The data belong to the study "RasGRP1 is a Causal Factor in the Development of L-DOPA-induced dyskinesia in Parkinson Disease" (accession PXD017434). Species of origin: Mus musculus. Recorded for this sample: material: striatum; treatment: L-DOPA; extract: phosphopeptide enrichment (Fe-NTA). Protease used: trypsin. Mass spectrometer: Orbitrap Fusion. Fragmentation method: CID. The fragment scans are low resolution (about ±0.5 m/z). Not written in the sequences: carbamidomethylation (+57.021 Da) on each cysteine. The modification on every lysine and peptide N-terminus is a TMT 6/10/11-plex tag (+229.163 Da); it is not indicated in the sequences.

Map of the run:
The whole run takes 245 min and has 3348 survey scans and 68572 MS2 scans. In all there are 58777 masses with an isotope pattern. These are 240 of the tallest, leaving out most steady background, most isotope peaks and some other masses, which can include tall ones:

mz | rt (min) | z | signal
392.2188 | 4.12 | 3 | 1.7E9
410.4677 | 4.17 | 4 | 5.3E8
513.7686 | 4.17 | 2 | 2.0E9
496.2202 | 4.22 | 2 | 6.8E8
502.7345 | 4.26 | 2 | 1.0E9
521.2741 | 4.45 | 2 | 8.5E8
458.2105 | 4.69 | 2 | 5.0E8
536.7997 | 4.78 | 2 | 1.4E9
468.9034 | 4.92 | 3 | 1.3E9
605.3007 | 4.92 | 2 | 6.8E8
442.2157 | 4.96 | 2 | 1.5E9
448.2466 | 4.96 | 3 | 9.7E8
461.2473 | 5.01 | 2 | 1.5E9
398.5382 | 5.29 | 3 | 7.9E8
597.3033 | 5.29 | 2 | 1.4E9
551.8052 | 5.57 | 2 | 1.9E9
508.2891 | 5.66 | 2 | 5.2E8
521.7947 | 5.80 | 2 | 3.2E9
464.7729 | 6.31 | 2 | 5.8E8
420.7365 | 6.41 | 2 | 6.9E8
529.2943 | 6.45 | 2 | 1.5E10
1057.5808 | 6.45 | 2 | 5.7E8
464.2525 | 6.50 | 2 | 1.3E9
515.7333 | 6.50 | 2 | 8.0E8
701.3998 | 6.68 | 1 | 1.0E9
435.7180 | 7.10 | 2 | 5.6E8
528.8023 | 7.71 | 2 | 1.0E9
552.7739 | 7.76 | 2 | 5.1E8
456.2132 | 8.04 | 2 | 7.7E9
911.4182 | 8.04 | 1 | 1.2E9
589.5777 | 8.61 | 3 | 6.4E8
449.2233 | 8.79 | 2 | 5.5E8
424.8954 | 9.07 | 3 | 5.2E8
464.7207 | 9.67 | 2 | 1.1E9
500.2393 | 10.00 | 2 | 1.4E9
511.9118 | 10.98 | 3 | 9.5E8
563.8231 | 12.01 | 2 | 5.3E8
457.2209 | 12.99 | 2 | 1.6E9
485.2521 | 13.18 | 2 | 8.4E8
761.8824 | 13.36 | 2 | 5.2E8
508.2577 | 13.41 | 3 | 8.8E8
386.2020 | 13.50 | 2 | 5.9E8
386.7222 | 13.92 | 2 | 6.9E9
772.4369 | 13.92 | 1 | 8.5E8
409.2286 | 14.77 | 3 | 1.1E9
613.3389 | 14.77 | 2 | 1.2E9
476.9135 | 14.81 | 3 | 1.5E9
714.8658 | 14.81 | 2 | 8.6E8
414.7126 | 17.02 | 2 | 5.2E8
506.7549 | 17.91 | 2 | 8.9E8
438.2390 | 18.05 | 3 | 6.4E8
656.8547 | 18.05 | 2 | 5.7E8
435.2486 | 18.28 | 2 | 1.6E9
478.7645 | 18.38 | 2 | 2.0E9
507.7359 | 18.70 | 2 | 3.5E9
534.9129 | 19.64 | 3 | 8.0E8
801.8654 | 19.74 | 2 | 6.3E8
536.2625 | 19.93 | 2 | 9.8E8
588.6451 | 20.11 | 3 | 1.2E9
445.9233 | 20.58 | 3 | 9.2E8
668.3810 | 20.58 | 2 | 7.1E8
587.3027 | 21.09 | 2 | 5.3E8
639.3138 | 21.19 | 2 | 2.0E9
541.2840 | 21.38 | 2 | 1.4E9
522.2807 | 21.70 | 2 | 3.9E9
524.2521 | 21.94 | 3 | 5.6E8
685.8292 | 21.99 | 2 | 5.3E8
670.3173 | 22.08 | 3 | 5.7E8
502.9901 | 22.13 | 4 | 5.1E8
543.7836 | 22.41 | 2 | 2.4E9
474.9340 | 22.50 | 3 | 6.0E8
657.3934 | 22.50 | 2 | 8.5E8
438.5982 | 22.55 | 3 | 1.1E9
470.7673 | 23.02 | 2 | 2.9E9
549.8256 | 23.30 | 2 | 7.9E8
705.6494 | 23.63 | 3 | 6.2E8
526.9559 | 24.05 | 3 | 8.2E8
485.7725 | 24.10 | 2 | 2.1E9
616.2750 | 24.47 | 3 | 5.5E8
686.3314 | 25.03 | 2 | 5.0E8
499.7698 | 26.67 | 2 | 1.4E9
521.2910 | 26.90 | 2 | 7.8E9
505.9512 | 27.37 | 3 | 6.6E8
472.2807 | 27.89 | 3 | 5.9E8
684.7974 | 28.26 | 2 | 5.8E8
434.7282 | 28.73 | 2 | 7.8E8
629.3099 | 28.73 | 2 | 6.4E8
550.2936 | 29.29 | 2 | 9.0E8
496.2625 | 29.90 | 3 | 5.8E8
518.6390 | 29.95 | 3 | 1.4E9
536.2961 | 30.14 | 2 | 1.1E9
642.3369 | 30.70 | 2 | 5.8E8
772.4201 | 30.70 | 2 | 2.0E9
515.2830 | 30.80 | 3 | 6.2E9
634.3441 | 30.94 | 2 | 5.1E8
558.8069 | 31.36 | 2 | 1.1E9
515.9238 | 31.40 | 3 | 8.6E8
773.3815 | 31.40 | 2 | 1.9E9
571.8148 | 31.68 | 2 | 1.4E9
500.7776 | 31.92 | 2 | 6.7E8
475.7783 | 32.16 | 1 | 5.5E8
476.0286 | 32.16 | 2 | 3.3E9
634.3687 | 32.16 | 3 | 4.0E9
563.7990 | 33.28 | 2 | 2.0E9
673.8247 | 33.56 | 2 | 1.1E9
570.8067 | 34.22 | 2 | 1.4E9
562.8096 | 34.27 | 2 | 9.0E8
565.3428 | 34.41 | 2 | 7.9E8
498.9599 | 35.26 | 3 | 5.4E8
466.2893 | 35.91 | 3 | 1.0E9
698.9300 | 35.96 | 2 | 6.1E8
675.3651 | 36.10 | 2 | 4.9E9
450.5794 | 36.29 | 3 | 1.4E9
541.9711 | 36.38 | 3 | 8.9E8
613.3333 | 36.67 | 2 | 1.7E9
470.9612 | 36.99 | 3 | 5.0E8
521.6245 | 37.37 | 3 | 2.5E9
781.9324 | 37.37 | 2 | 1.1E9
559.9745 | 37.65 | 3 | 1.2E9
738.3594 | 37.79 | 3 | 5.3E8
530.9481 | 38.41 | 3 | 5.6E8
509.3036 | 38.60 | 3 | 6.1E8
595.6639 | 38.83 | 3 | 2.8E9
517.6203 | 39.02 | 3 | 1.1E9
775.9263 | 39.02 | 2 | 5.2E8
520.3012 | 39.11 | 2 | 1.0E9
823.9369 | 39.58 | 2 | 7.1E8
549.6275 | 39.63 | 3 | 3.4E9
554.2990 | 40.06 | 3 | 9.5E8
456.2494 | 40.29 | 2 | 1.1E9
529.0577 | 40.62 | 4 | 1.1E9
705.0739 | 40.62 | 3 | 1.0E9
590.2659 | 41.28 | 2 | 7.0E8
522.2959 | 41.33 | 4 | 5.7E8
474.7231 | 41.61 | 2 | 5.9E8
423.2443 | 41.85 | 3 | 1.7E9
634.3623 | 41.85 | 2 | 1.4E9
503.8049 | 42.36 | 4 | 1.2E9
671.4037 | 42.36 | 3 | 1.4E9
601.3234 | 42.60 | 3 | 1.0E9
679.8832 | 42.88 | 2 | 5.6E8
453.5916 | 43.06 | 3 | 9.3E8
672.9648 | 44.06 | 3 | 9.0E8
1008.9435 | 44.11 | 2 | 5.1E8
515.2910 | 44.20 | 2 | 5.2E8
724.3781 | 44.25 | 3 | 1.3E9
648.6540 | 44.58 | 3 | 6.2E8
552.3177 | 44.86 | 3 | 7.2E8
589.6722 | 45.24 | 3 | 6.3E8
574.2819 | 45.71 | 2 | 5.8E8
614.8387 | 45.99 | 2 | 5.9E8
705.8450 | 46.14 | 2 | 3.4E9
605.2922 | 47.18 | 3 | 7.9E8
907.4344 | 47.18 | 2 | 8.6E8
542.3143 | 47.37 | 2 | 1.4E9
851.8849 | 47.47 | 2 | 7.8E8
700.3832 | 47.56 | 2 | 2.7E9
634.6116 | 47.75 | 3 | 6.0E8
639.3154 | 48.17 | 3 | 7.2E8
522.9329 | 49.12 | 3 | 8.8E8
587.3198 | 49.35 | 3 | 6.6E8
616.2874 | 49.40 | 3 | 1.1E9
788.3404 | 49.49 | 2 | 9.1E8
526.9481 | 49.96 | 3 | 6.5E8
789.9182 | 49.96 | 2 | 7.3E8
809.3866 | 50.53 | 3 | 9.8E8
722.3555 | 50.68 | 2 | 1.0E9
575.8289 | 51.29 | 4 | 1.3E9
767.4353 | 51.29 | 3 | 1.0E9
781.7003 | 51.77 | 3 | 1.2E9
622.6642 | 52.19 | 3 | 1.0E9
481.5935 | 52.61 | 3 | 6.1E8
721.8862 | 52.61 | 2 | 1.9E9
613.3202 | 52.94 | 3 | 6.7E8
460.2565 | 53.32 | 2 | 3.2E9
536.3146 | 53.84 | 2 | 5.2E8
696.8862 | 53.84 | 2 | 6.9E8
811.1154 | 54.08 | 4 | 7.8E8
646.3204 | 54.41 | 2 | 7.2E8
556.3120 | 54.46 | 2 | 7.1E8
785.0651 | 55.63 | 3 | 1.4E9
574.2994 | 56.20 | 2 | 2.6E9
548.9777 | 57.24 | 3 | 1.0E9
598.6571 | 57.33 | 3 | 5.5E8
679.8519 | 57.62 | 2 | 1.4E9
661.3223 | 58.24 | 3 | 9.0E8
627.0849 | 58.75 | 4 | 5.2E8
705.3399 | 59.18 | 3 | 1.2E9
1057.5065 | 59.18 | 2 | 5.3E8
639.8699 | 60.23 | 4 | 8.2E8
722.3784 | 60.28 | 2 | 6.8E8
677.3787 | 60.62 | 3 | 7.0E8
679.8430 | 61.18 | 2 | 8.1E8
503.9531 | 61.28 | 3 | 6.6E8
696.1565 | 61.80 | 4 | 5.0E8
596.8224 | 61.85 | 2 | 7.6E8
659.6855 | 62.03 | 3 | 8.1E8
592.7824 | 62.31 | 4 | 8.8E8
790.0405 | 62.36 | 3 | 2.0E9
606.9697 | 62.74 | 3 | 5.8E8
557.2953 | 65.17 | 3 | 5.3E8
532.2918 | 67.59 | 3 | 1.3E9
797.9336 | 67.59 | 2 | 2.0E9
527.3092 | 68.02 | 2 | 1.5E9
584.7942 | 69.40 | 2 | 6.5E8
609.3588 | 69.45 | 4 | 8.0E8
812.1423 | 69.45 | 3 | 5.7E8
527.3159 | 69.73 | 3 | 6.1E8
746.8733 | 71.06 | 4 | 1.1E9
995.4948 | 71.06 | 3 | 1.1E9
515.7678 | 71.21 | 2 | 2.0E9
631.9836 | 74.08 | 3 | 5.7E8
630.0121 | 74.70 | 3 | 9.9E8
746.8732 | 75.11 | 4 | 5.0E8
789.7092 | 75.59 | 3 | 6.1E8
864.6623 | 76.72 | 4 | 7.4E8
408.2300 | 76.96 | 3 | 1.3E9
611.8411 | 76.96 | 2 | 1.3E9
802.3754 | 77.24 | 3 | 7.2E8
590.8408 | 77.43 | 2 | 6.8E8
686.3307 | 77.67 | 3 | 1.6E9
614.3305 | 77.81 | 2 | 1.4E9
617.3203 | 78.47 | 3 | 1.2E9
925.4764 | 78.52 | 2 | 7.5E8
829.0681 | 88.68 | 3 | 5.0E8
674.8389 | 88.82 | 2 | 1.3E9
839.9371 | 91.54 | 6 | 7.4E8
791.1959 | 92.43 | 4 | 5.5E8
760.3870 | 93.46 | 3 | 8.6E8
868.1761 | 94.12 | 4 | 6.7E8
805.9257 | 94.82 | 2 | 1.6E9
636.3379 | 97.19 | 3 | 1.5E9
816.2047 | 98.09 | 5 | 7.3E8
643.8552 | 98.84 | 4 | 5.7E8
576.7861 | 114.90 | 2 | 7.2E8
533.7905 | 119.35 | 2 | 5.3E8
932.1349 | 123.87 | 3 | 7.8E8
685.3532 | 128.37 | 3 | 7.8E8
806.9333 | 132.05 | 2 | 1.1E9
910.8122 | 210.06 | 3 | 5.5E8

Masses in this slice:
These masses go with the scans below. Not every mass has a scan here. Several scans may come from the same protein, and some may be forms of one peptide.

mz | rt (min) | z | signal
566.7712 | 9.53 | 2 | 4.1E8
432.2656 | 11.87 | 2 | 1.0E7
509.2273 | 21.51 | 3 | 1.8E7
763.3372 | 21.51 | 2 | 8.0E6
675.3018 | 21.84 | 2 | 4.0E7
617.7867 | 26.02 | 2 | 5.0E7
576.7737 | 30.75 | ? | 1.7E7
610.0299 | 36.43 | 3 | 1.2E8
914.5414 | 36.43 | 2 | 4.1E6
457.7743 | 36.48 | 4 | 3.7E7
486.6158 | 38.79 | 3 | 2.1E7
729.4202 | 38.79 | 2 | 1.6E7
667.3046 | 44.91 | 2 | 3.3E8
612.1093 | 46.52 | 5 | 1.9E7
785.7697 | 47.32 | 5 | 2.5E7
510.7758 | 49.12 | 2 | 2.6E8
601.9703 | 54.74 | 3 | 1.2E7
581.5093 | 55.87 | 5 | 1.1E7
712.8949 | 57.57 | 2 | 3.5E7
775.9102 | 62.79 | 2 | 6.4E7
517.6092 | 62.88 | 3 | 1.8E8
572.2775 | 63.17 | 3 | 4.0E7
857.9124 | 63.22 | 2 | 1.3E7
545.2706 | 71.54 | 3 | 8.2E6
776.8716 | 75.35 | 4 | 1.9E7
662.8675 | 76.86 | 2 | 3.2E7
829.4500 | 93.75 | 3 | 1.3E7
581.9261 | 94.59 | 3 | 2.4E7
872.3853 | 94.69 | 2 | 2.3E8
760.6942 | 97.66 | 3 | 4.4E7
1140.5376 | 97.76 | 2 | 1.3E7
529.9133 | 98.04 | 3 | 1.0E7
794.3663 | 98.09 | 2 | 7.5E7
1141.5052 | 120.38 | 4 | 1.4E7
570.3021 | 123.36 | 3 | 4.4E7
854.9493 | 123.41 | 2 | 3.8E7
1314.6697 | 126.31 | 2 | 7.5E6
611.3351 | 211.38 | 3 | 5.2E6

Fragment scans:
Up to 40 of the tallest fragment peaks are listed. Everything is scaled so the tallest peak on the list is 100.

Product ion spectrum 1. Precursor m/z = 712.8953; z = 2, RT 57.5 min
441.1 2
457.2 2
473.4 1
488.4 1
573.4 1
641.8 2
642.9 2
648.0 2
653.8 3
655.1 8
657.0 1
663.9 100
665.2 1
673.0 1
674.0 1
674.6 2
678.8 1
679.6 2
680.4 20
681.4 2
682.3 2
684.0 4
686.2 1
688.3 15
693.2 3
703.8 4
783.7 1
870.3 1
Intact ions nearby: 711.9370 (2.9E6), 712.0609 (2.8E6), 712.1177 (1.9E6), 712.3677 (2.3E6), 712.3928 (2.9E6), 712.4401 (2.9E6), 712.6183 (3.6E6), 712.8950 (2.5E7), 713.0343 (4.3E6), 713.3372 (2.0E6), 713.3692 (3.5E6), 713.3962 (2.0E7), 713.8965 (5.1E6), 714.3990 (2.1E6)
Leading candidate: RAPSTT[Phospho]LTLR [0.15]; else RAPST[Phospho]TLTLR [0.15]; else RAPSTTLT[Phospho]LR [0.15]; else RAPS[Phospho]TTLTLR [0.10]; else something else [0.45]
Positional isomers that this scan does not fully resolve.
Source protein: SH3 and multiple ankyrin repeat domains protein 3 (Shank3, Q4ACU6), if the peptide is right
Fragment assignments for the leading candidate:
precursor-H3PO4(2+) 663.9
precursor-H2O(2+) 703.8

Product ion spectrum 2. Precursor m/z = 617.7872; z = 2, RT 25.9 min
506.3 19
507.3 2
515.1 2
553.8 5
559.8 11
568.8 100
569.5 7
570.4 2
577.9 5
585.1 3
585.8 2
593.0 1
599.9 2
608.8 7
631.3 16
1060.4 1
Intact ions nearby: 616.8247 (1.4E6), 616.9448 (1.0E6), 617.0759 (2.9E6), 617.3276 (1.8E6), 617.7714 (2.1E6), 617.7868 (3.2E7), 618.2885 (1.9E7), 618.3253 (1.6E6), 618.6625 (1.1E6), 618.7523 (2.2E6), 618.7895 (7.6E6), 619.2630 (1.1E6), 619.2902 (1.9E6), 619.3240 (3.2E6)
Leading candidate: ASSSS[Phospho]PYAR [0.30]; else AS[Phospho]SSSPYAR [0.20]; else ASS[Phospho]SSPYAR [0.20]; else ASSS[Phospho]SPYAR [0.20]
Positional isomers that this scan does not fully resolve.
Source protein: Voltage-dependent calcium channel gamma-4 subunit (Cacng4, Q9JJV4)
Fragment assignments for the leading candidate:
precursor-H3PO4(2+) 568.8
y4 506.3
b5-H3PO4 631.3
precursor-H2O(2+) 608.8
y4+i 507.3
b8 1060.4

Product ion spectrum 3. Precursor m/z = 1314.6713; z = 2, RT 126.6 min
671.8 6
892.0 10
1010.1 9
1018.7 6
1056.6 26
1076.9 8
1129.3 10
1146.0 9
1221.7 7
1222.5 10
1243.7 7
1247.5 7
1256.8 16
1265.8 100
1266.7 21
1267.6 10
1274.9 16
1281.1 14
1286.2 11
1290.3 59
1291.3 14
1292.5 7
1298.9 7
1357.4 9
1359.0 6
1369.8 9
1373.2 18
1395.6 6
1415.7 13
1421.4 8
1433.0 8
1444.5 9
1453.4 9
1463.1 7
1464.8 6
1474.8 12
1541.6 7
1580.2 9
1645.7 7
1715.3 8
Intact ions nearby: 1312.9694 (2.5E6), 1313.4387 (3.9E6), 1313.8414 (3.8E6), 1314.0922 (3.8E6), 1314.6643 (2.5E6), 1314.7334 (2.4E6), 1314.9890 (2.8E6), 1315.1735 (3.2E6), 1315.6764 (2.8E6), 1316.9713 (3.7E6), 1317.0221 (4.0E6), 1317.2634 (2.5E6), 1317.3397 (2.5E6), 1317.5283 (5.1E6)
Leading candidate: SAFTPATATGSSPS[Phospho]PVLGQGEK [0.45]; else SAFTPATATGSS[Phospho]PSPVLGQGEK [0.10]; else something else [0.45]
Positional isomers that this scan does not fully resolve.
Source protein: Intersectin-1 (Itsn1, Q9Z0R4), if the peptide is right
Fragment assignments for the leading candidate:
precursor-H3PO4(2+) 1265.8
y8 1056.6
b14-H3PO4 1474.8
y10-H3PO4 1222.5
b11 1221.7

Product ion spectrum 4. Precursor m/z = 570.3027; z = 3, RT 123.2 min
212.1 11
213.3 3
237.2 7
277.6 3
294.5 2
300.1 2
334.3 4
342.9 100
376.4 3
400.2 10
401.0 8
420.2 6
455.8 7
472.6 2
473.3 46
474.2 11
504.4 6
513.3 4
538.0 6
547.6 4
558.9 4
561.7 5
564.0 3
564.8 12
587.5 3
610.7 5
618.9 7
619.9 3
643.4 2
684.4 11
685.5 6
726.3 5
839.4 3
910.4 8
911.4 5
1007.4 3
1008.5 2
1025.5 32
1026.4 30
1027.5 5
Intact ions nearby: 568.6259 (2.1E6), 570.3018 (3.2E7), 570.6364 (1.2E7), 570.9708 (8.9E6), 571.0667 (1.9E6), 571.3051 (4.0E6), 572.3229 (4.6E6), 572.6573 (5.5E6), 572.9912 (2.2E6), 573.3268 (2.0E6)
Leading candidate: SLS[Phospho]ELADPNPK [0.85]; else S[Phospho]LSELADPNPK [0.15]
Positional isomers that this scan does not fully resolve.
Source protein: PH and SEC7 domain-containing protein 1 (Psd, Q5DTT2)
Fragment assignments for the leading candidate:
y4(2+) 342.9
y2 473.3
b7 1025.5
y2+i 474.2
y4 684.4
y5(2+) 400.2
b6 910.4
b6(2+) 455.8
y2(2+) 237.2
y4+i 685.5
b5(2+) 420.2
b7-H2O(2+) 504.4
b6+i 911.4
b8(2+) 561.7
b4 726.3
y3 587.5
b5 839.4
y1 376.4

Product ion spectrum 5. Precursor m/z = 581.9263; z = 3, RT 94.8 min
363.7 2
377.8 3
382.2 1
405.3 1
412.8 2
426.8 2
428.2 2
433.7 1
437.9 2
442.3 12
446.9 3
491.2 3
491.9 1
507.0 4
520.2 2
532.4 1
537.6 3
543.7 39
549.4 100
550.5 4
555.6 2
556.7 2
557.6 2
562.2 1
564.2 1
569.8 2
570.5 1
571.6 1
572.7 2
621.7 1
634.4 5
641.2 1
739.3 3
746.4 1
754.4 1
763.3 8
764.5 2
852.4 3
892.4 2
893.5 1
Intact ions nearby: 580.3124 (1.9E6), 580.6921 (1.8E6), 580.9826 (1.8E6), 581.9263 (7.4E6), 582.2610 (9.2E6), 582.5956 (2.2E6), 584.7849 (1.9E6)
Leading candidate: DIS[Phospho]NLEENDETR [0.99]
Source protein: Sodium-dependent neutral amino acid transporter SLC6A17 (Slc6a17, Q8BJI1)
Fragment assignments:
precursor-H3PO4(3+) 549.4
b6-H3PO4(2+) 442.3
y6 763.3
y5 634.4
b7-H3PO4(2+) 507.0
b6(2+) 491.2
b5 852.4
y7(2+) 446.9
b4 739.3
y7 892.4
y4 520.2
b7(2+) 555.6
y7+i 893.5

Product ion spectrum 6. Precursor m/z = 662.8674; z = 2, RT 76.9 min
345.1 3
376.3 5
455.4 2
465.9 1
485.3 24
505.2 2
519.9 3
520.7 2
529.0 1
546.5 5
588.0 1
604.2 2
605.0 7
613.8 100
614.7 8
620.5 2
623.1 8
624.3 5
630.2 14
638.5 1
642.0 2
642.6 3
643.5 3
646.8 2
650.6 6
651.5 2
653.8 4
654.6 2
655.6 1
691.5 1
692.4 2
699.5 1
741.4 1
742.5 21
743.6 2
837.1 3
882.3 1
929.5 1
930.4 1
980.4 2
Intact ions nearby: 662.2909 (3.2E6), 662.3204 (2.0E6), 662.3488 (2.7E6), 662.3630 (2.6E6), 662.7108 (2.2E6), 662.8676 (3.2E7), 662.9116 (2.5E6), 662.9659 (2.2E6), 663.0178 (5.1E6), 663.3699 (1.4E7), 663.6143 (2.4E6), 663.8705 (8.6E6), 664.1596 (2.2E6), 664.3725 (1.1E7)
Leading candidate: DAS[Phospho]PVGLK [0.99]
Source protein: Voltage-dependent calcium channel gamma-4 subunit (Cacng4, Q9JJV4)
Fragment assignments:
precursor-H3PO4(2+) 613.8
b3-H3PO4 485.3
y5 742.5
y1 376.3
y3 546.5
precursor-H2O(2+) 653.8
b1 345.1
y5+i 743.6

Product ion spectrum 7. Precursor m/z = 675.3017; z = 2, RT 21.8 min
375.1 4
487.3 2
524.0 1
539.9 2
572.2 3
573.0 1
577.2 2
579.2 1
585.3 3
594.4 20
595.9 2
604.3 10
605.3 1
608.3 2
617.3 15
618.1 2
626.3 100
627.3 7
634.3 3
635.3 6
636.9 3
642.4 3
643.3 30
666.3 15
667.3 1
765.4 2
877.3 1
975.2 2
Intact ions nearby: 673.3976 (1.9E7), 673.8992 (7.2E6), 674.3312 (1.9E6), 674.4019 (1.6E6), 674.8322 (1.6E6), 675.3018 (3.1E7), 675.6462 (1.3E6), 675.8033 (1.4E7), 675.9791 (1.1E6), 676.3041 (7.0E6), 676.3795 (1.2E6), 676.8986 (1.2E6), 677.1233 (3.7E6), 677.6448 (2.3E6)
Leading candidate: S[Phospho]TSM[Oxidation]QDTVR [0.35]; else STS[Phospho]M[Oxidation]QDTVR [0.35]; else ST[Phospho]SM[Oxidation]QDTVR [0.15]
Positional isomers that this scan does not fully resolve.
Source protein: SH3 and multiple ankyrin repeat domains protein 3 (Shank3, Q4ACU6)
Fragment assignments for the leading candidate:
precursor-H3PO4(2+) 626.3
precursor-H2O(2+) 666.3
y3 375.1
b3 585.3
b4-H3PO4 634.3
b3-H3PO4 487.3
y6 765.4
b6-H3PO4 877.3

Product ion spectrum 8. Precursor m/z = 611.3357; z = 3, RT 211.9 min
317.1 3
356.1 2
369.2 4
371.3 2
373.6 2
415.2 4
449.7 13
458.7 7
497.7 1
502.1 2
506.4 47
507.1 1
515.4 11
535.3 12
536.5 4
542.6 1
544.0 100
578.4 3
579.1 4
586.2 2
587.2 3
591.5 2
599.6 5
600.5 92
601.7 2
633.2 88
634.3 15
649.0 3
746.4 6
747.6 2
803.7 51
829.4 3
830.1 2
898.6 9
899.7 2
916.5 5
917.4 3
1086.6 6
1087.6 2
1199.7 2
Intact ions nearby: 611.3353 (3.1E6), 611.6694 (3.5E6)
Leading candidate: IPFLESLGLPS[Phospho]PPR [0.99]
Source protein: Anion exchange protein (Slc4a4, E9Q8N8)
Fragment assignments:
b8(2+) 544.0
b9(2+) 600.5
y5 633.2
y7 803.7
b7-H2O(2+) 506.4
y5+i 634.3
y8-H2O(2+) 449.7
y5-H3PO4 535.3
b7(2+) 515.4
b6-H2O 898.6
b8 1086.6
y6 746.4
y3 369.2
y5-H3PO4+i 536.5
y5(2+) 317.1
b10(2+) 649.0
b3 587.2
b8+i 1087.6
b6-H2O+i 899.7
b9 1199.7

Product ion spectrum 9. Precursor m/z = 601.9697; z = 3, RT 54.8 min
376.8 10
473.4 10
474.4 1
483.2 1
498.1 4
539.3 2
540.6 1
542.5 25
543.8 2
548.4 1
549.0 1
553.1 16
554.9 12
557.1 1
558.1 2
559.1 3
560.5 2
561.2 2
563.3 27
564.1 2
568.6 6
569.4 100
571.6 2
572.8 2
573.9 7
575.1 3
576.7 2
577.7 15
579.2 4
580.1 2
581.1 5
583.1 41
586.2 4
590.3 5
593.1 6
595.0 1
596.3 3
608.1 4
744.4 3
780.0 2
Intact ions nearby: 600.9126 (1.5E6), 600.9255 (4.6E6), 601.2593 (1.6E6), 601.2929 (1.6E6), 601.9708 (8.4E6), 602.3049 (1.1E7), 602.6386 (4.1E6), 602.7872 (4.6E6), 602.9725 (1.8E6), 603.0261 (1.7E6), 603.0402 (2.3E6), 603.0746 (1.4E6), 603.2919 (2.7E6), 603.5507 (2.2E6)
Leading candidate: GPRPDLETS[Phospho]PGAAAR [0.90]; else GPRPDLET[Phospho]SPGAAAR [0.10]
Positional isomers that this scan does not fully resolve.
Source protein: Capping protein, Arp2/3 and myosin-I linker protein 2 (Carmil2, Q3V3V9)
Fragment assignments for the leading candidate:
precursor-H3PO4(3+) 569.4
b9-H3PO4(2+) 583.1
y6 542.5
b5(2+) 376.8
b7(2+) 498.1
b12(2+) 744.4

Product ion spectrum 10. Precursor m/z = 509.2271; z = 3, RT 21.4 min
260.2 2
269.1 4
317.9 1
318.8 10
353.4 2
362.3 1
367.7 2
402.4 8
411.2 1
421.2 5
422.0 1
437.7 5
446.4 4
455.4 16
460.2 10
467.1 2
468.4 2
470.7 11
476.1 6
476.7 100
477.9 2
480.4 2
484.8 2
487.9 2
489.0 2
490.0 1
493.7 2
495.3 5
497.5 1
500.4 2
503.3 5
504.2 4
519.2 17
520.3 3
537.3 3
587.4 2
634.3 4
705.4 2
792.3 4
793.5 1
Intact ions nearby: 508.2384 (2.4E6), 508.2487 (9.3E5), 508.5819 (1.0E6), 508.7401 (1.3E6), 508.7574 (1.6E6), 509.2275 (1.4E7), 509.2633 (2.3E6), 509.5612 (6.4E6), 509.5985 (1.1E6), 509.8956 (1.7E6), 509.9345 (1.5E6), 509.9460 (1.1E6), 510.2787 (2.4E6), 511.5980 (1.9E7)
Leading candidate: THS[Phospho]VSADPSCR [0.90]; else T[Phospho]HSVSADPSCR [0.05]
Positional isomers that this scan does not fully resolve.
Source protein: Capping protein, Arp2/3 and myosin-I linker protein 2 (Carmil2, Q3V3V9)
Fragment assignments for the leading candidate:
precursor-H3PO4(3+) 476.7
y4 519.2
b7-H3PO4(2+) 455.4
b4-H3PO4(2+) 318.8
b5-H2O(2+) 402.4
y7 792.3
y5 634.3
y8(2+) 446.4
y4+i 520.3
b3-H3PO4 537.3
y6(2+) 353.4
y6 705.4
b2 468.4
b4(2+) 367.7
y7+i 793.5

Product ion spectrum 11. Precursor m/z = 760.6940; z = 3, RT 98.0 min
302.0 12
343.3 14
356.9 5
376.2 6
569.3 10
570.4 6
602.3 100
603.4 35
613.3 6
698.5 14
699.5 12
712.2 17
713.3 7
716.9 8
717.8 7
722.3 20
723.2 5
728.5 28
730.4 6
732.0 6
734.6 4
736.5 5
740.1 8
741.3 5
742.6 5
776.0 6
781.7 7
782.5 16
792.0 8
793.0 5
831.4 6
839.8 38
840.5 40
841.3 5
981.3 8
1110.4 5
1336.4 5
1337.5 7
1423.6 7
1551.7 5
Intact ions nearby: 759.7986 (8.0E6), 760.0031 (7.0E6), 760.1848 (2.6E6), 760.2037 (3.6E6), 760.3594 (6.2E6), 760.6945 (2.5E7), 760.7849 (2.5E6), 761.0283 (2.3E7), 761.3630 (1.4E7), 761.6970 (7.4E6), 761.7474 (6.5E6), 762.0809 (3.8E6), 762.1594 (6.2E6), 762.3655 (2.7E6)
Leading candidate: LPEEPSS[Phospho]EDEQQPEK [0.60]; else LPEEPS[Phospho]SEDEQQPEK [0.35]
Positional isomers that this scan does not fully resolve.
Source protein: Intersectin-1 (Itsn1, Q9Z0R4)
Fragment assignments for the leading candidate:
y3 602.3
b12(2+) 839.8
y3+i 603.4
precursor-H3PO4(3+) 728.5
b10(2+) 712.2
b1 343.3
b4 698.5
y3(2+) 302.0
b3 569.3
y11(2+) 792.0
y4 730.4
y1 376.2
b11(2+) 776.0

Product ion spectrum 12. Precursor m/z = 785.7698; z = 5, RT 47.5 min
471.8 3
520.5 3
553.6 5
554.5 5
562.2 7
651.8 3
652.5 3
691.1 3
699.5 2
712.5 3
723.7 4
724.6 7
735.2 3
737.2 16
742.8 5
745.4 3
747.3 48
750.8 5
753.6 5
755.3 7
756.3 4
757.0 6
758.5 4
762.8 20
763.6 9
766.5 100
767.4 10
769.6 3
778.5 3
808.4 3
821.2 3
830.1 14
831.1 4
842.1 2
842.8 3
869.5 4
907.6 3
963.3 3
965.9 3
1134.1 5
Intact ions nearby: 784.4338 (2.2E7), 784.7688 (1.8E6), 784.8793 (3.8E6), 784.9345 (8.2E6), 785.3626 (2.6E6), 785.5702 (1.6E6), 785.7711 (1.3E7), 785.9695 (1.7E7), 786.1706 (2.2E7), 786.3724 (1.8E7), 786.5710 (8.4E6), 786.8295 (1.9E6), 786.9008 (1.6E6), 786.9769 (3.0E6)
Leading candidate: KGS[Phospho]LDS[Phospho]DNDDEKDPQHSSNATHHADK [0.45]; else KGS[Phospho]LDSDNDDEKDPQHS[Phospho]SNATHHADK [0.10]; else KGS[Phospho]LDSDNDDEKDPQHSS[Phospho]NATHHADK [0.10]; else KGS[Phospho]LDSDNDDEKDPQHSSNAT[Phospho]HHADK [0.10]; else something else [0.25]
Positional isomers that this scan does not fully resolve.
Source protein: Anion exchange protein (Slc4a4, E9Q8N8), if the peptide is right
Fragment assignments for the leading candidate:
precursor-H3PO4(5+) 766.5
y13(2+) 830.1
y4 699.5

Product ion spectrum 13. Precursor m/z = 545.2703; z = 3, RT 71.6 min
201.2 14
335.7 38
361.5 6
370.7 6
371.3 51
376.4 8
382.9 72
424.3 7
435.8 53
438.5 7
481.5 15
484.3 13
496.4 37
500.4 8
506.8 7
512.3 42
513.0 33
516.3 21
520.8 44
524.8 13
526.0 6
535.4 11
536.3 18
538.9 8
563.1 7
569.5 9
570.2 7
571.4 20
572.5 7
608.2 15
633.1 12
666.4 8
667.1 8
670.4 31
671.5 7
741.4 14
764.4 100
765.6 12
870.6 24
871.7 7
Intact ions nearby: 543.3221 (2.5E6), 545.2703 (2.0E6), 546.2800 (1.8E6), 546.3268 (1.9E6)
Leading candidate: QAAAVAEPMPS[Phospho]PR [0.99]
Source protein: SH3 and multiple ankyrin repeat domains protein 3 (Shank3, Q4ACU6)
Fragment assignments:
y6 764.4
y6(2+) 382.9
b7(2+) 435.8
b6(2+) 371.3
precursor-H3PO4(3+) 512.3
b5 670.4
b7 870.6
b4 571.4
y4 536.3
b6 741.4
b8(2+) 484.3
y6+i 765.6
b11-H3PO4(2+) 633.1
y5-H3PO4 569.5
b3 500.4
y6-H3PO4 666.4
b5+i 671.5
b7+i 871.7
b4+i 572.5

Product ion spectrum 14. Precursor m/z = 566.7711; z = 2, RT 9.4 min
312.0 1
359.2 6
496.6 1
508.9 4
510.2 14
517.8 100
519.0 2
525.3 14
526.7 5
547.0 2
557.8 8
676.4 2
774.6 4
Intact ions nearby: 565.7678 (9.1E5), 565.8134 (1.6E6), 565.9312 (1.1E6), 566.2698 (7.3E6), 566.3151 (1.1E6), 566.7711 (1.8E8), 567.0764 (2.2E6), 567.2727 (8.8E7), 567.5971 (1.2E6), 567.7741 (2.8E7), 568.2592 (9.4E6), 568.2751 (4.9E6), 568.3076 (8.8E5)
Leading candidate: EPS[Phospho]PTHR [0.65]; else something else [0.35]
Source protein: SH3 and multiple ankyrin repeat domains protein 3 (Shank3, Q4ACU6), if the peptide is right
Fragment assignments:
precursor-H3PO4(2+) 517.8
b3-H3PO4 525.3
y4 510.2
precursor-H2O(2+) 557.8
b1 359.2
y6-H3PO4 676.4
y2 312.0

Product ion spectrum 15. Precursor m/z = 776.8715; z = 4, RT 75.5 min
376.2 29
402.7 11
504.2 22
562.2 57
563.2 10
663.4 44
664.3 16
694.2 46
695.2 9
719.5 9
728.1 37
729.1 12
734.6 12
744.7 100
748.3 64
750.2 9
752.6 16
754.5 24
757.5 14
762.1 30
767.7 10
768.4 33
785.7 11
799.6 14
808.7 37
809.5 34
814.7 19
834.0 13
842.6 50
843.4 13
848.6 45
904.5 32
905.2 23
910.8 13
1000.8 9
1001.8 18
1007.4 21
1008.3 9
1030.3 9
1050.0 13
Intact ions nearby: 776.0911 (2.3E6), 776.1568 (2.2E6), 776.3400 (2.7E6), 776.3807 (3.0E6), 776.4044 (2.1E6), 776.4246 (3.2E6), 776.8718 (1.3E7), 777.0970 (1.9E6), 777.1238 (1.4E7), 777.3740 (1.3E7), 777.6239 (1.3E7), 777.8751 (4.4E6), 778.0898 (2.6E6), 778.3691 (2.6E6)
Leading candidate: THSVS[Phospho]ADPSCRPGPGGQGPESATWK [0.35]; else THS[Phospho]VSADPSCRPGPGGQGPESATWK [0.30]; else T[Phospho]HSVSADPSCRPGPGGQGPESATWK [0.15]; else something else [0.20]
Positional isomers that this scan does not fully resolve.
Source protein: Capping protein, Arp2/3 and myosin-I linker protein 2 (Carmil2, Q3V3V9)
Fragment assignments for the leading candidate:
y2 562.2
b23(3+) 848.6
y3 663.4
y20(3+) or b20(3+) 762.1
y1 376.2
b7(2+) or b8-H3PO4(2+) 504.2
b7 1007.4
precursor-H3PO4(4+) 752.6
y3+i 664.3
y14(2+) 799.6
y4 734.6
y2+i 563.2
b17(2+) or y17(2+) 1000.8
b7+i 1008.3

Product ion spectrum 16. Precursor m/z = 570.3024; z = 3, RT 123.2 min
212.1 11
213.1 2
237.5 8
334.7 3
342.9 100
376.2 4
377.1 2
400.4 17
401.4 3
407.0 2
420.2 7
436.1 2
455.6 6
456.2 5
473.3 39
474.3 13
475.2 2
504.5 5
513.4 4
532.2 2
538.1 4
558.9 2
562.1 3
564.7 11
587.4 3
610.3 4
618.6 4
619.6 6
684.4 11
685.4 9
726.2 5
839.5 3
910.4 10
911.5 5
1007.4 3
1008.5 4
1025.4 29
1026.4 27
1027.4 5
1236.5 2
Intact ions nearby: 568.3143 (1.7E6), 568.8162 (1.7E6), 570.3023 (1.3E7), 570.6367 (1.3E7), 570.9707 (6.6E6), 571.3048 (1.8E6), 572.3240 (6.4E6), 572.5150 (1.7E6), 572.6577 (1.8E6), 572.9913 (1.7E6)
The same precursor as scan 4 and at about the same time. Shared peaks include scan 4's b6, b7, y1, y2, y3, y4, y4(2+) and y5(2+).
Leading candidate: SLS[Phospho]ELADPNPK [0.70]; else S[Phospho]LSELADPNPK [0.30]
Positional isomers that this scan does not fully resolve.
Source protein: PH and SEC7 domain-containing protein 1 (Psd, Q5DTT2)
Fragment assignments for the leading candidate:
y4(2+) 342.9
y2 473.3
b7 1025.4
y5(2+) 400.4
y2+i 474.3
y4 684.4
precursor-H2O(3+) 564.7
b6 910.4
b5(2+) 420.2
b6+i 911.5
b4 726.2
y1 376.2
b7-H2O 1007.4
b5 839.5
y3 587.4
b6-H3PO4(2+) 407.0
b9 1236.5

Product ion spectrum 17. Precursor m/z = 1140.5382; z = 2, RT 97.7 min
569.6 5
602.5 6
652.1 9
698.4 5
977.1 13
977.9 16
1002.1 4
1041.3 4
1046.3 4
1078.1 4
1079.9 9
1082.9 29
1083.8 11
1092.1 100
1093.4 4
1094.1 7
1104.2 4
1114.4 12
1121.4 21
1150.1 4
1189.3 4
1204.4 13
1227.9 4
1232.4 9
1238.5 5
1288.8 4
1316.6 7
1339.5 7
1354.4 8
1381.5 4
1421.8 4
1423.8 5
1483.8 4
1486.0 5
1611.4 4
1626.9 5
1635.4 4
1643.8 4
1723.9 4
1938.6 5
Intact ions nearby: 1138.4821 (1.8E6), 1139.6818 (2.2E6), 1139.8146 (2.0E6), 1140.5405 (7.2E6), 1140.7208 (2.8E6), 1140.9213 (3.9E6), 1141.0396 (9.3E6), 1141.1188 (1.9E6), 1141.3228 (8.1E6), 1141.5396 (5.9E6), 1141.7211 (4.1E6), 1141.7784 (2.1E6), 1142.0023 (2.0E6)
Leading candidate: LPEEPSS[Phospho]EDEQQPEK [0.55]; else LPEEPS[Phospho]SEDEQQPEK [0.35]
Positional isomers that this scan does not fully resolve.
Source protein: Intersectin-1 (Itsn1, Q9Z0R4)
Fragment assignments for the leading candidate:
y3 602.5
b4 698.4
b3 569.6

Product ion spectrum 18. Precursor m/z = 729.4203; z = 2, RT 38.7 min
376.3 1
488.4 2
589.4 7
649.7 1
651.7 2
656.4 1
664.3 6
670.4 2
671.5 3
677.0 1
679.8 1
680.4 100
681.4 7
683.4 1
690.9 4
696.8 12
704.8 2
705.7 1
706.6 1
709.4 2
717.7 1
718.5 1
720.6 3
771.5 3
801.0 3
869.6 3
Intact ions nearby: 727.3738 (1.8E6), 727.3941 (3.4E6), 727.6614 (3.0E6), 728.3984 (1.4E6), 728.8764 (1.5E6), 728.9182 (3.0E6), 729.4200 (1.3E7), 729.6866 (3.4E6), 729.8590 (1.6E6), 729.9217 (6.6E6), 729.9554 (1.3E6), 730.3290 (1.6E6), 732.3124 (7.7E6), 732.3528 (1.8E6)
Leading candidate: KS[Phospho]DGGVK [0.98]
Source protein: Calcium/calmodulin-dependent protein kinase type II subunit gamma (Camk2g, Q923T9)
Fragment assignments:
precursor-H3PO4(2+) 680.4
y4 589.4
precursor-H2O(2+) 720.6
b3-H3PO4 771.5
b3 869.6
b2-H3PO4 656.4

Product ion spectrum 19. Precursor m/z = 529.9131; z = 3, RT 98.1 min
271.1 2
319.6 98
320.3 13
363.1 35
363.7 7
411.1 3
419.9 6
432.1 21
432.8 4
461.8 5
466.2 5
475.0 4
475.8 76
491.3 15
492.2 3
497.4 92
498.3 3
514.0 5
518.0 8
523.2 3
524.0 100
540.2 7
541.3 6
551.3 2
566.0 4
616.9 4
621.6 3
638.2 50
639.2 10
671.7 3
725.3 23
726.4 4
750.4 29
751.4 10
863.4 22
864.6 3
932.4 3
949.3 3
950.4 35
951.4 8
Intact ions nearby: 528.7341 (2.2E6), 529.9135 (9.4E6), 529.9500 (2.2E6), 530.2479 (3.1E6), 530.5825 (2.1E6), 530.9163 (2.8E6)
Leading candidate: EFDELSPS[Phospho]AQR [0.99]
Source protein: Sarcoplasmic/endoplasmic reticulum calcium ATPase 2 (Atp2a2, O55143)
Fragment assignments:
precursor-H2O(3+) 524.0
y5(2+) 319.6
precursor-H3PO4(3+) 497.4
b6(2+) 475.8
y5 638.2
y6(2+) 363.1
b6 950.4
b4 750.4
y6 725.3
b5 863.4
b5(2+) 432.1
y5+i 639.2
b4+i 751.4
b6+i 951.4
y5-H3PO4 540.2
y7(2+) 419.9
y6+i 726.4
b5+i 864.6
y4-H2O 523.2

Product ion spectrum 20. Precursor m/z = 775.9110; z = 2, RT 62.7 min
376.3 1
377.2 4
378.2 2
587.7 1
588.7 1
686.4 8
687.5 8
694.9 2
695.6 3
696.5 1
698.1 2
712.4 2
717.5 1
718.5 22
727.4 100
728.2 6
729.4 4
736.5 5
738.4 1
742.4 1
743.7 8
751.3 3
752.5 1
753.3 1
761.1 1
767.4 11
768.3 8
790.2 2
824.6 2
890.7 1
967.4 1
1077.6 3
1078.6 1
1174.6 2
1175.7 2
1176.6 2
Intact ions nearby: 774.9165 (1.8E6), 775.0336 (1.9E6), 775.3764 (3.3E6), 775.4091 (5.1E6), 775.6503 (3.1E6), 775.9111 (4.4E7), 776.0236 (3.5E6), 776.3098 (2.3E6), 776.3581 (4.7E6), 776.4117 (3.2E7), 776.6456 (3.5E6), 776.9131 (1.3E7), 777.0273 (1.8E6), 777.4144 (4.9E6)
Leading candidate: FPHSS[Phospho]PNVK [0.90]; else FPHS[Phospho]SPNVK [0.05]
Positional isomers that this scan does not fully resolve.
Source protein: Diacylglycerol kinase beta (Dgkb, Q6NS52)
Fragment assignments for the leading candidate:
precursor-H3PO4(2+) 727.4
y4 686.4
b1 377.2

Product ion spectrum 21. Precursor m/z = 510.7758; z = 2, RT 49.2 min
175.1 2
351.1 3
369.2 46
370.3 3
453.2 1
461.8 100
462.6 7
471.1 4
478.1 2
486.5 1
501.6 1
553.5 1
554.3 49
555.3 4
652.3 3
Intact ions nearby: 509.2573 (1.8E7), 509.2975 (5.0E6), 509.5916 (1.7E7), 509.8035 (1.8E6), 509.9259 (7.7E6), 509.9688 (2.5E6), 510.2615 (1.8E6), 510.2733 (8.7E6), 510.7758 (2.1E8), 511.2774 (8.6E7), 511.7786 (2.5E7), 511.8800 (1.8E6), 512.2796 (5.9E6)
Leading candidate: GAIT[Phospho]PPR [0.98]
Source protein: Diacylglycerol kinase beta (Dgkb, Q6NS52)
Fragment assignments:
precursor-H3PO4(2+) 461.8
b4-H3PO4 554.3
y3 369.2
b4-H3PO4+i 555.3
b3 471.1
y3+i 370.3
b4 652.3
y3-H2O 351.1
y1 175.1

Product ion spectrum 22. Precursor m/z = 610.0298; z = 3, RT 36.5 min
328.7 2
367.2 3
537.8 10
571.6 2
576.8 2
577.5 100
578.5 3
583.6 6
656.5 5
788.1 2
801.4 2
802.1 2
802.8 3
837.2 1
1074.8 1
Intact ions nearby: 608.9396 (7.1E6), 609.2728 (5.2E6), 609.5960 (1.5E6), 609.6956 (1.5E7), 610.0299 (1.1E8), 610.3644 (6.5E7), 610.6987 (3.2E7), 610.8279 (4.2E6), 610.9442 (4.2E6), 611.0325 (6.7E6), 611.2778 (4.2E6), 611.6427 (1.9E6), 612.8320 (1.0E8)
Leading candidate: KS[Phospho]PEDKK [0.90]
Source protein: SH3 and multiple ankyrin repeat domains protein 3 (Shank3, Q4ACU6)
Fragment assignments:
precursor-H3PO4(3+) 577.5
y5(2+) 537.8
b2-H3PO4 656.5
y2(2+) 367.2
y5 1074.8

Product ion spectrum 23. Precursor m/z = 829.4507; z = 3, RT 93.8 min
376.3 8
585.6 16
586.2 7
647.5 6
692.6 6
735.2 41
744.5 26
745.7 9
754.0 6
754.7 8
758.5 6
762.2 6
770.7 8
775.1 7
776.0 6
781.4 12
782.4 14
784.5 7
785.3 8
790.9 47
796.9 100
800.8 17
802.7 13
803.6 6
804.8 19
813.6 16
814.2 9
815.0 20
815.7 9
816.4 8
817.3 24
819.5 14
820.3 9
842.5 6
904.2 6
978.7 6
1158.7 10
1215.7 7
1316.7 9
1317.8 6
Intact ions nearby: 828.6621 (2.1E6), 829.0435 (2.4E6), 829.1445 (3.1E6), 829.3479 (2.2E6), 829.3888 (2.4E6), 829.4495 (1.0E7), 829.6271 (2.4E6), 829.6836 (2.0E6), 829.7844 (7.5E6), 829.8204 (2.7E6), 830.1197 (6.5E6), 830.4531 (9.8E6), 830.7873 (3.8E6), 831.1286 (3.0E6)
Leading candidate: KSTS[Phospho]IDTGPTESPASLK [0.20]; else KSTSIDTGPTES[Phospho]PASLK [0.15]; else KS[Phospho]TSIDTGPTESPASLK [0.10]; else KST[Phospho]SIDTGPTESPASLK [0.10]; else something else [0.45]
Positional isomers that this scan does not fully resolve.
Source protein: Intersectin-1 (Itsn1, Q9Z0R4), if the peptide is right
Fragment assignments for the leading candidate:
precursor-H3PO4(3+) 796.9
y5 744.5
y6-H2O 813.6
b11-H2O(2+) 819.5
y9 1158.7
y11 1316.7
y5+i 745.7
y1 376.3
y10 1215.7
b3-NH3 758.5
y4 647.5
y11+i 1317.8

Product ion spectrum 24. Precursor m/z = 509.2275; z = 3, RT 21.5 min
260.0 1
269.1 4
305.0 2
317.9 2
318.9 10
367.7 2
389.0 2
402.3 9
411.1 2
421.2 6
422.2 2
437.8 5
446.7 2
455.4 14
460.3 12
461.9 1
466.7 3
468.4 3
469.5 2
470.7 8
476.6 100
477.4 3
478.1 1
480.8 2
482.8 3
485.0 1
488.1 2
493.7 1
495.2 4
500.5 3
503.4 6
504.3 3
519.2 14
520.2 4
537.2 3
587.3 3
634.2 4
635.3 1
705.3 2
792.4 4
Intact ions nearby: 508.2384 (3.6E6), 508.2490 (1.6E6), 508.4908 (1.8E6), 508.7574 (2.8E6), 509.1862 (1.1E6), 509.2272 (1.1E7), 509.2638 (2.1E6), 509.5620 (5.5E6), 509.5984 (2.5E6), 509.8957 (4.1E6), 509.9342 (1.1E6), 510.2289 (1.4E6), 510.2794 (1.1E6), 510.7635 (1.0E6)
The same precursor as scan 10 and at about the same time. Recurring here: scan 10's b2, b4(2+), y4, y5, y6 and y7.
Leading candidate: THS[Phospho]VSADPSCR [0.95]; else T[Phospho]HSVSADPSCR [0.05]
Positional isomers that this scan does not fully resolve.
Source protein: Capping protein, Arp2/3 and myosin-I linker protein 2 (Carmil2, Q3V3V9)
Fragment assignments for the leading candidate:
precursor-H3PO4(3+) 476.6
y4 519.2
b7-H3PO4(2+) 455.4
b4-H3PO4(2+) 318.9
b5-H2O(2+) 402.3
b7-H2O(2+) 495.2
y7 792.4
y5 634.2
b3-H3PO4(2+) 269.1
y4+i 520.2
b3-H3PO4 537.2
b2 468.4
b4(2+) 367.7
y6 705.3
y9-H3PO4(2+) 480.8
b5(2+) 411.1

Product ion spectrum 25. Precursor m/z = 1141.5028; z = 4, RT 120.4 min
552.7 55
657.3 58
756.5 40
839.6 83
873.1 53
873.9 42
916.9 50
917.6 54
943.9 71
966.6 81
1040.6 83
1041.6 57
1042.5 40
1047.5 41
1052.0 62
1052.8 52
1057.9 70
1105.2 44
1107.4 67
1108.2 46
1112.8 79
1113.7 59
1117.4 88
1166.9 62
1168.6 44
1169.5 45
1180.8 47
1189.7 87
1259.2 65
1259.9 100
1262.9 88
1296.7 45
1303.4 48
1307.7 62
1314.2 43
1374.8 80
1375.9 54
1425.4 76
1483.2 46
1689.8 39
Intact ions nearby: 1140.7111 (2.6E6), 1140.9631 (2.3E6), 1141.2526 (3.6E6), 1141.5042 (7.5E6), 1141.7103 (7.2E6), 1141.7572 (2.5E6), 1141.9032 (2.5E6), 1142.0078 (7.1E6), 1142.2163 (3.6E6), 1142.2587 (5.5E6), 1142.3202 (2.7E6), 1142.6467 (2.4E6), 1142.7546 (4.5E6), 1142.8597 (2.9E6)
Leading candidate: FTGYQTIQQQSSSETEGEGGNTADASS[Phospho]EEEGDRVEDGK as its M+1 isotope [0.25]; else FTGYQTIQQQSSSETEGEGGNTADAS[Phospho]SEEEGDRVEDGK as its M+1 isotope [0.20]; else FTGYQTIQQQSSSETEGEGGN[Deamidated]TADAS[Phospho]SEEEGDRVEDGK [0.15]; else something else [0.40]
Source protein: Hepatoma-derived growth factor-related protein 3 (Hdgfl3, Q9JMG7), if the peptide is right
Fragment assignments for the leading candidate:
y22(2+) 1259.9
b7 1040.6
y15(2+) 966.6
y24(2+) 1374.8
y20(2+) 1166.9
b7+i 1041.6
y24(3+) 916.9
b9 1296.7
b8 1168.6
y7 1047.5

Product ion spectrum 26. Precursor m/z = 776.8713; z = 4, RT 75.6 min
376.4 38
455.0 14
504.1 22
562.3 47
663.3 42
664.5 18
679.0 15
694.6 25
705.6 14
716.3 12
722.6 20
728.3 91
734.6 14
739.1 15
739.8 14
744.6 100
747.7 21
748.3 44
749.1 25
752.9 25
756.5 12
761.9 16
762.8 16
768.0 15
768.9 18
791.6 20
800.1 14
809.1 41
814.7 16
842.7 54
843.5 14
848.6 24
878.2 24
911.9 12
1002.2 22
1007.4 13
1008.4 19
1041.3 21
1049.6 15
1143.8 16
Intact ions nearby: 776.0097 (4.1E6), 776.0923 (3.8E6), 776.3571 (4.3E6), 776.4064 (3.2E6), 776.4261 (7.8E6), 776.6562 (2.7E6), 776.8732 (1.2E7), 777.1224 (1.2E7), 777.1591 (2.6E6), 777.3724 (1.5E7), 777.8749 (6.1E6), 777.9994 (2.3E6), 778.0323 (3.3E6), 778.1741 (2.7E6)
Leading candidate: THSVS[Phospho]ADPSCRPGPGGQGPESATWK [0.30]; else THS[Phospho]VSADPSCRPGPGGQGPESATWK [0.25]; else T[Phospho]HSVSADPSCRPGPGGQGPESATWK [0.25]; else THSVSADPSCRPGPGGQGPES[Phospho]ATWK [0.05]
Positional isomers that this scan does not fully resolve.
Source protein: Capping protein, Arp2/3 and myosin-I linker protein 2 (Carmil2, Q3V3V9)
Fragment assignments for the leading candidate:
y2 562.3
y3 663.3
y1 376.4
b23(3+) 848.6
b8-H3PO4(2+) or b7(2+) 504.1
y12(2+) 722.6
y3+i 664.5
y18(2+) 1049.6
b11-H3PO4(2+) 705.6
y4 734.6
b7 1007.4
y4-H2O 716.3

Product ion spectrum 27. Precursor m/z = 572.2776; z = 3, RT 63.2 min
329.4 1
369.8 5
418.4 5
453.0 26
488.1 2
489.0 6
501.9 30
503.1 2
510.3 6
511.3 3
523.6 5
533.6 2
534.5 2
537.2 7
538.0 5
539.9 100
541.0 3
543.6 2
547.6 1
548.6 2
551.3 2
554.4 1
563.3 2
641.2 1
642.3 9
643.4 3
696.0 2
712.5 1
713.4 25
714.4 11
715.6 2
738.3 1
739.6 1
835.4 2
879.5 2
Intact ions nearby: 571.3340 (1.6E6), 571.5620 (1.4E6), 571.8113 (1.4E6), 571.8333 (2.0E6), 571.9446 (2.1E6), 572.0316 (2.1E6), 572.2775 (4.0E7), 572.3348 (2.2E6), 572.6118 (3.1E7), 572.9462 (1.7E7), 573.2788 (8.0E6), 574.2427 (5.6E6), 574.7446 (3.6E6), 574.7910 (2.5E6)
Leading candidate: VPSEAPS[Phospho]PMPTHR [0.99]
Source protein: Sodium-dependent neutral amino acid transporter SLC6A17 (Slc6a17, Q8BJI1)
Fragment assignments:
precursor-H3PO4(3+) 539.9
y8(2+) 501.9
y7(2+) or y8-H3PO4(2+) 453.0
b5 713.4
b5+i 714.4
b4 642.3
y9(2+) 537.2
y4 510.3
y6(2+) 369.8
b4+i 643.4
b7-H3PO4 879.5

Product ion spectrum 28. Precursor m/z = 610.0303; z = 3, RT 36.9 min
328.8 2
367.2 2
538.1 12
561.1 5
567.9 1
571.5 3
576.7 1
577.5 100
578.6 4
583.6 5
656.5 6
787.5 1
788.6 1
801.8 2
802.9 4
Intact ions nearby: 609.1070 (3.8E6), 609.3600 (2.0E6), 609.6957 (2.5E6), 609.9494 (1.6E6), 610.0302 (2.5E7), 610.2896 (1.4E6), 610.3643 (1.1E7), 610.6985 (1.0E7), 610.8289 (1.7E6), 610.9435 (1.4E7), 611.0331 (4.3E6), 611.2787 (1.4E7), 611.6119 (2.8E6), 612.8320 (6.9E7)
Leading candidate: KS[Phospho]PEDKK [0.90]
Source protein: SH3 and multiple ankyrin repeat domains protein 3 (Shank3, Q4ACU6)
Fragment assignments:
precursor-H3PO4(3+) 577.5
y5(2+) 538.1
b2-H3PO4 656.5
y2(2+) 367.2

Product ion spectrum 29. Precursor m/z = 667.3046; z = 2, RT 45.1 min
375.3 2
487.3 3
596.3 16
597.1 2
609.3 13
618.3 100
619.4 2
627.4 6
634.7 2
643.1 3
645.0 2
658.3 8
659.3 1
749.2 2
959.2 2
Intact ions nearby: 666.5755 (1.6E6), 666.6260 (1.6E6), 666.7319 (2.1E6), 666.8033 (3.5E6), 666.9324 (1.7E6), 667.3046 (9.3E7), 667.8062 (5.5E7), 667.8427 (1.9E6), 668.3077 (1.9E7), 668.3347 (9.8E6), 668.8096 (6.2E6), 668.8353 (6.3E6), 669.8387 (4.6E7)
Leading candidate: STS[Phospho]MQDTVR [0.35]; else S[Phospho]TSMQDTVR [0.35]; else ST[Phospho]SMQDTVR [0.20]
Positional isomers that this scan does not fully resolve.
Source protein: SH3 and multiple ankyrin repeat domains protein 3 (Shank3, Q4ACU6)
Fragment assignments for the leading candidate:
precursor-H2O(2+) 658.3
b3-H3PO4 487.3
b6 959.2
y6 749.2
y3 375.3

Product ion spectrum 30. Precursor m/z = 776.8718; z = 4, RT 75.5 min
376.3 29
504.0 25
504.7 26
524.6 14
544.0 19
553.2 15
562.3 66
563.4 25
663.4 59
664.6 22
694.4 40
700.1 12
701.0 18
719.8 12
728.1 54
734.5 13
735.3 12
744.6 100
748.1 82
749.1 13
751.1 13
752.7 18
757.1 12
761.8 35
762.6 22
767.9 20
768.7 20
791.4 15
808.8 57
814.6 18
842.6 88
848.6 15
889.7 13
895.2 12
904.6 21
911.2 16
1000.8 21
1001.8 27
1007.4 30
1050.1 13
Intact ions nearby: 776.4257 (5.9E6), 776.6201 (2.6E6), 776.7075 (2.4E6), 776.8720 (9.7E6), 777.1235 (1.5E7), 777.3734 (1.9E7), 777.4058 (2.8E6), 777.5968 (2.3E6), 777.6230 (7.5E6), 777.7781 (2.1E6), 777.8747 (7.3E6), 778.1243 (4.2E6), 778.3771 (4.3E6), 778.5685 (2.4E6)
Leading candidate: THSVSADPSCRPGPGGQGPES[Phospho]ATWK [0.40]; else THSVS[Phospho]ADPSCRPGPGGQGPESATWK [0.20]; else THS[Phospho]VSADPSCRPGPGGQGPESATWK [0.15]; else T[Phospho]HSVSADPSCRPGPGGQGPESATWK [0.10]; else something else [0.15]
Positional isomers that this scan does not fully resolve.
Source protein: Capping protein, Arp2/3 and myosin-I linker protein 2 (Carmil2, Q3V3V9)
Fragment assignments for the leading candidate:
y2 562.3
y3 663.4
y17(3+) 694.4
y1 376.3
y2+i 563.4
y8-H3PO4(2+) 544.0
precursor-H3PO4(4+) 752.7
b23(3+) 848.6
y4 734.5

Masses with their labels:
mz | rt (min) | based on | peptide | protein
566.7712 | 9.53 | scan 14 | EPS[Phospho]PTHR (uncertain) | Shank3, if the peptide is right
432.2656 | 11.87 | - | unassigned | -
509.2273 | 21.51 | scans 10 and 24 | THS[Phospho]VSADPSCR (site uncertain) | Carmil2
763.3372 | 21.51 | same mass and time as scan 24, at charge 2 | THS[Phospho]VSADPSCR (site uncertain) | Carmil2
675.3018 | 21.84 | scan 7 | S[Phospho]TSM[Oxidation]QDTVR (site uncertain) | Shank3
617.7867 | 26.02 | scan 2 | ASSSS[Phospho]PYAR (site uncertain) | Cacng4
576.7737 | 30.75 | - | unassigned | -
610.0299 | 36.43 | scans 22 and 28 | KS[Phospho]PEDKK | Shank3
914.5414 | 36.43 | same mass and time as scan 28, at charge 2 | KS[Phospho]PEDKK | Shank3
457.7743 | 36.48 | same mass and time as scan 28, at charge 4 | KS[Phospho]PEDKK | Shank3
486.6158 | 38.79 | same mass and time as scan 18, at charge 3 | KS[Phospho]DGGVK | Camk2g
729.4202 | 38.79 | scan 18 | KS[Phospho]DGGVK | Camk2g
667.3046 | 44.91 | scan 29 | STS[Phospho]MQDTVR (site uncertain) | Shank3
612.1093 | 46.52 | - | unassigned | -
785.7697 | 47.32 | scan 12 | KGS[Phospho]LDS[Phospho]DNDDEKDPQHSSNATHHADK (only a guess) | Slc4a4, if the peptide is right
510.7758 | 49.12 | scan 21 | GAIT[Phospho]PPR | Dgkb
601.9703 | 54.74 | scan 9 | GPRPDLETS[Phospho]PGAAAR (site uncertain) | Carmil2
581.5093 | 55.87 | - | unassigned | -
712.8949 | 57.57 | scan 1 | RAPSTT[Phospho]LTLR (only a guess) | Shank3, if the peptide is right
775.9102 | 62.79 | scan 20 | FPHSS[Phospho]PNVK (site uncertain) | Dgkb
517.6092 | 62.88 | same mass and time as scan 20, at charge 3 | FPHSS[Phospho]PNVK (site uncertain) | Dgkb
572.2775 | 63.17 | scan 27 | VPSEAPS[Phospho]PMPTHR | Slc6a17
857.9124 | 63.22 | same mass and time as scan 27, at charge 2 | VPSEAPS[Phospho]PMPTHR | Slc6a17
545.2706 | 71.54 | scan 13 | QAAAVAEPMPS[Phospho]PR | Shank3
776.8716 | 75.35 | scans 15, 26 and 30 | THSVSADPSCRPGPGGQGPES[Phospho]ATWK (site uncertain) | Carmil2
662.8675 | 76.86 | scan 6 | DAS[Phospho]PVGLK | Cacng4
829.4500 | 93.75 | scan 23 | KSTS[Phospho]IDTGPTESPASLK (only a guess) | Itsn1, if the peptide is right
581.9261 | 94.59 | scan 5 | DIS[Phospho]NLEENDETR | Slc6a17
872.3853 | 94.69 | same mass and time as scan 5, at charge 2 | DIS[Phospho]NLEENDETR | Slc6a17
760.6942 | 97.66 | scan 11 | LPEEPSS[Phospho]EDEQQPEK (site uncertain) | Itsn1
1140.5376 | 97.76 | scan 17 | LPEEPSS[Phospho]EDEQQPEK (site uncertain) | Itsn1
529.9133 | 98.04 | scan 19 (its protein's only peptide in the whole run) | EFDELSPS[Phospho]AQR | Atp2a2 (rests on one peptide)
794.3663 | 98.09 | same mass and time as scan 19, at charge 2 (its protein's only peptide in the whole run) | EFDELSPS[Phospho]AQR | Atp2a2 (rests on one peptide)
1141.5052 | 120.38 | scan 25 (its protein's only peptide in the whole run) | FTGYQTIQQQSSSETEGEGGNTADASS[Phospho]EEEGDRVEDGK as its M+1 isotope (only a guess) | Hdgfl3, if the peptide is right (rests on one peptide)
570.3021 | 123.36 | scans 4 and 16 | SLS[Phospho]ELADPNPK (site uncertain) | Psd
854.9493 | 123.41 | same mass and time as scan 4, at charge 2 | SLS[Phospho]ELADPNPK (site uncertain) | Psd
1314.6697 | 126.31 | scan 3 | SAFTPATATGSSPS[Phospho]PVLGQGEK (only a guess) | Itsn1, if the peptide is right
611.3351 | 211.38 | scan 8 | IPFLESLGLPS[Phospho]PPR | Slc4a4

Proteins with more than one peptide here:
- Scans 2 and 6: 2 peptides of Voltage-dependent calcium channel gamma-4 subunit (Cacng4, Q9JJV4). These scans cover residues 224-232 and 257-264 of its 327 residues.
- Scans 5 and 27: 2 peptides of Sodium-dependent neutral amino acid transporter SLC6A17 (Slc6a17, Q8BJI1). These scans cover residues 663-674 and 680-692 of its 727 residues.
- Scans 7, 13, 22, 28 and 29: 3 peptides of SH3 and multiple ankyrin repeat domains protein 3 (Shank3, Q4ACU6). These scans cover residues 799-807, 1187-1193 and 1243-1255 of its 1730 residues. Scans 1 and 14 may belong here too.
- Scans 9, 10, 15, 24, 26 and 30: 3 peptides of Capping protein, Arp2/3 and myosin-I linker protein 2 (Carmil2, Q3V3V9). These scans cover residues 1000-1014 and 1154-1178 of its 1296 residues.
- Scans 20 and 21: 2 peptides of Diacylglycerol kinase beta (Dgkb, Q6NS52). These scans cover residues 91-99 and 114-120 of its 802 residues.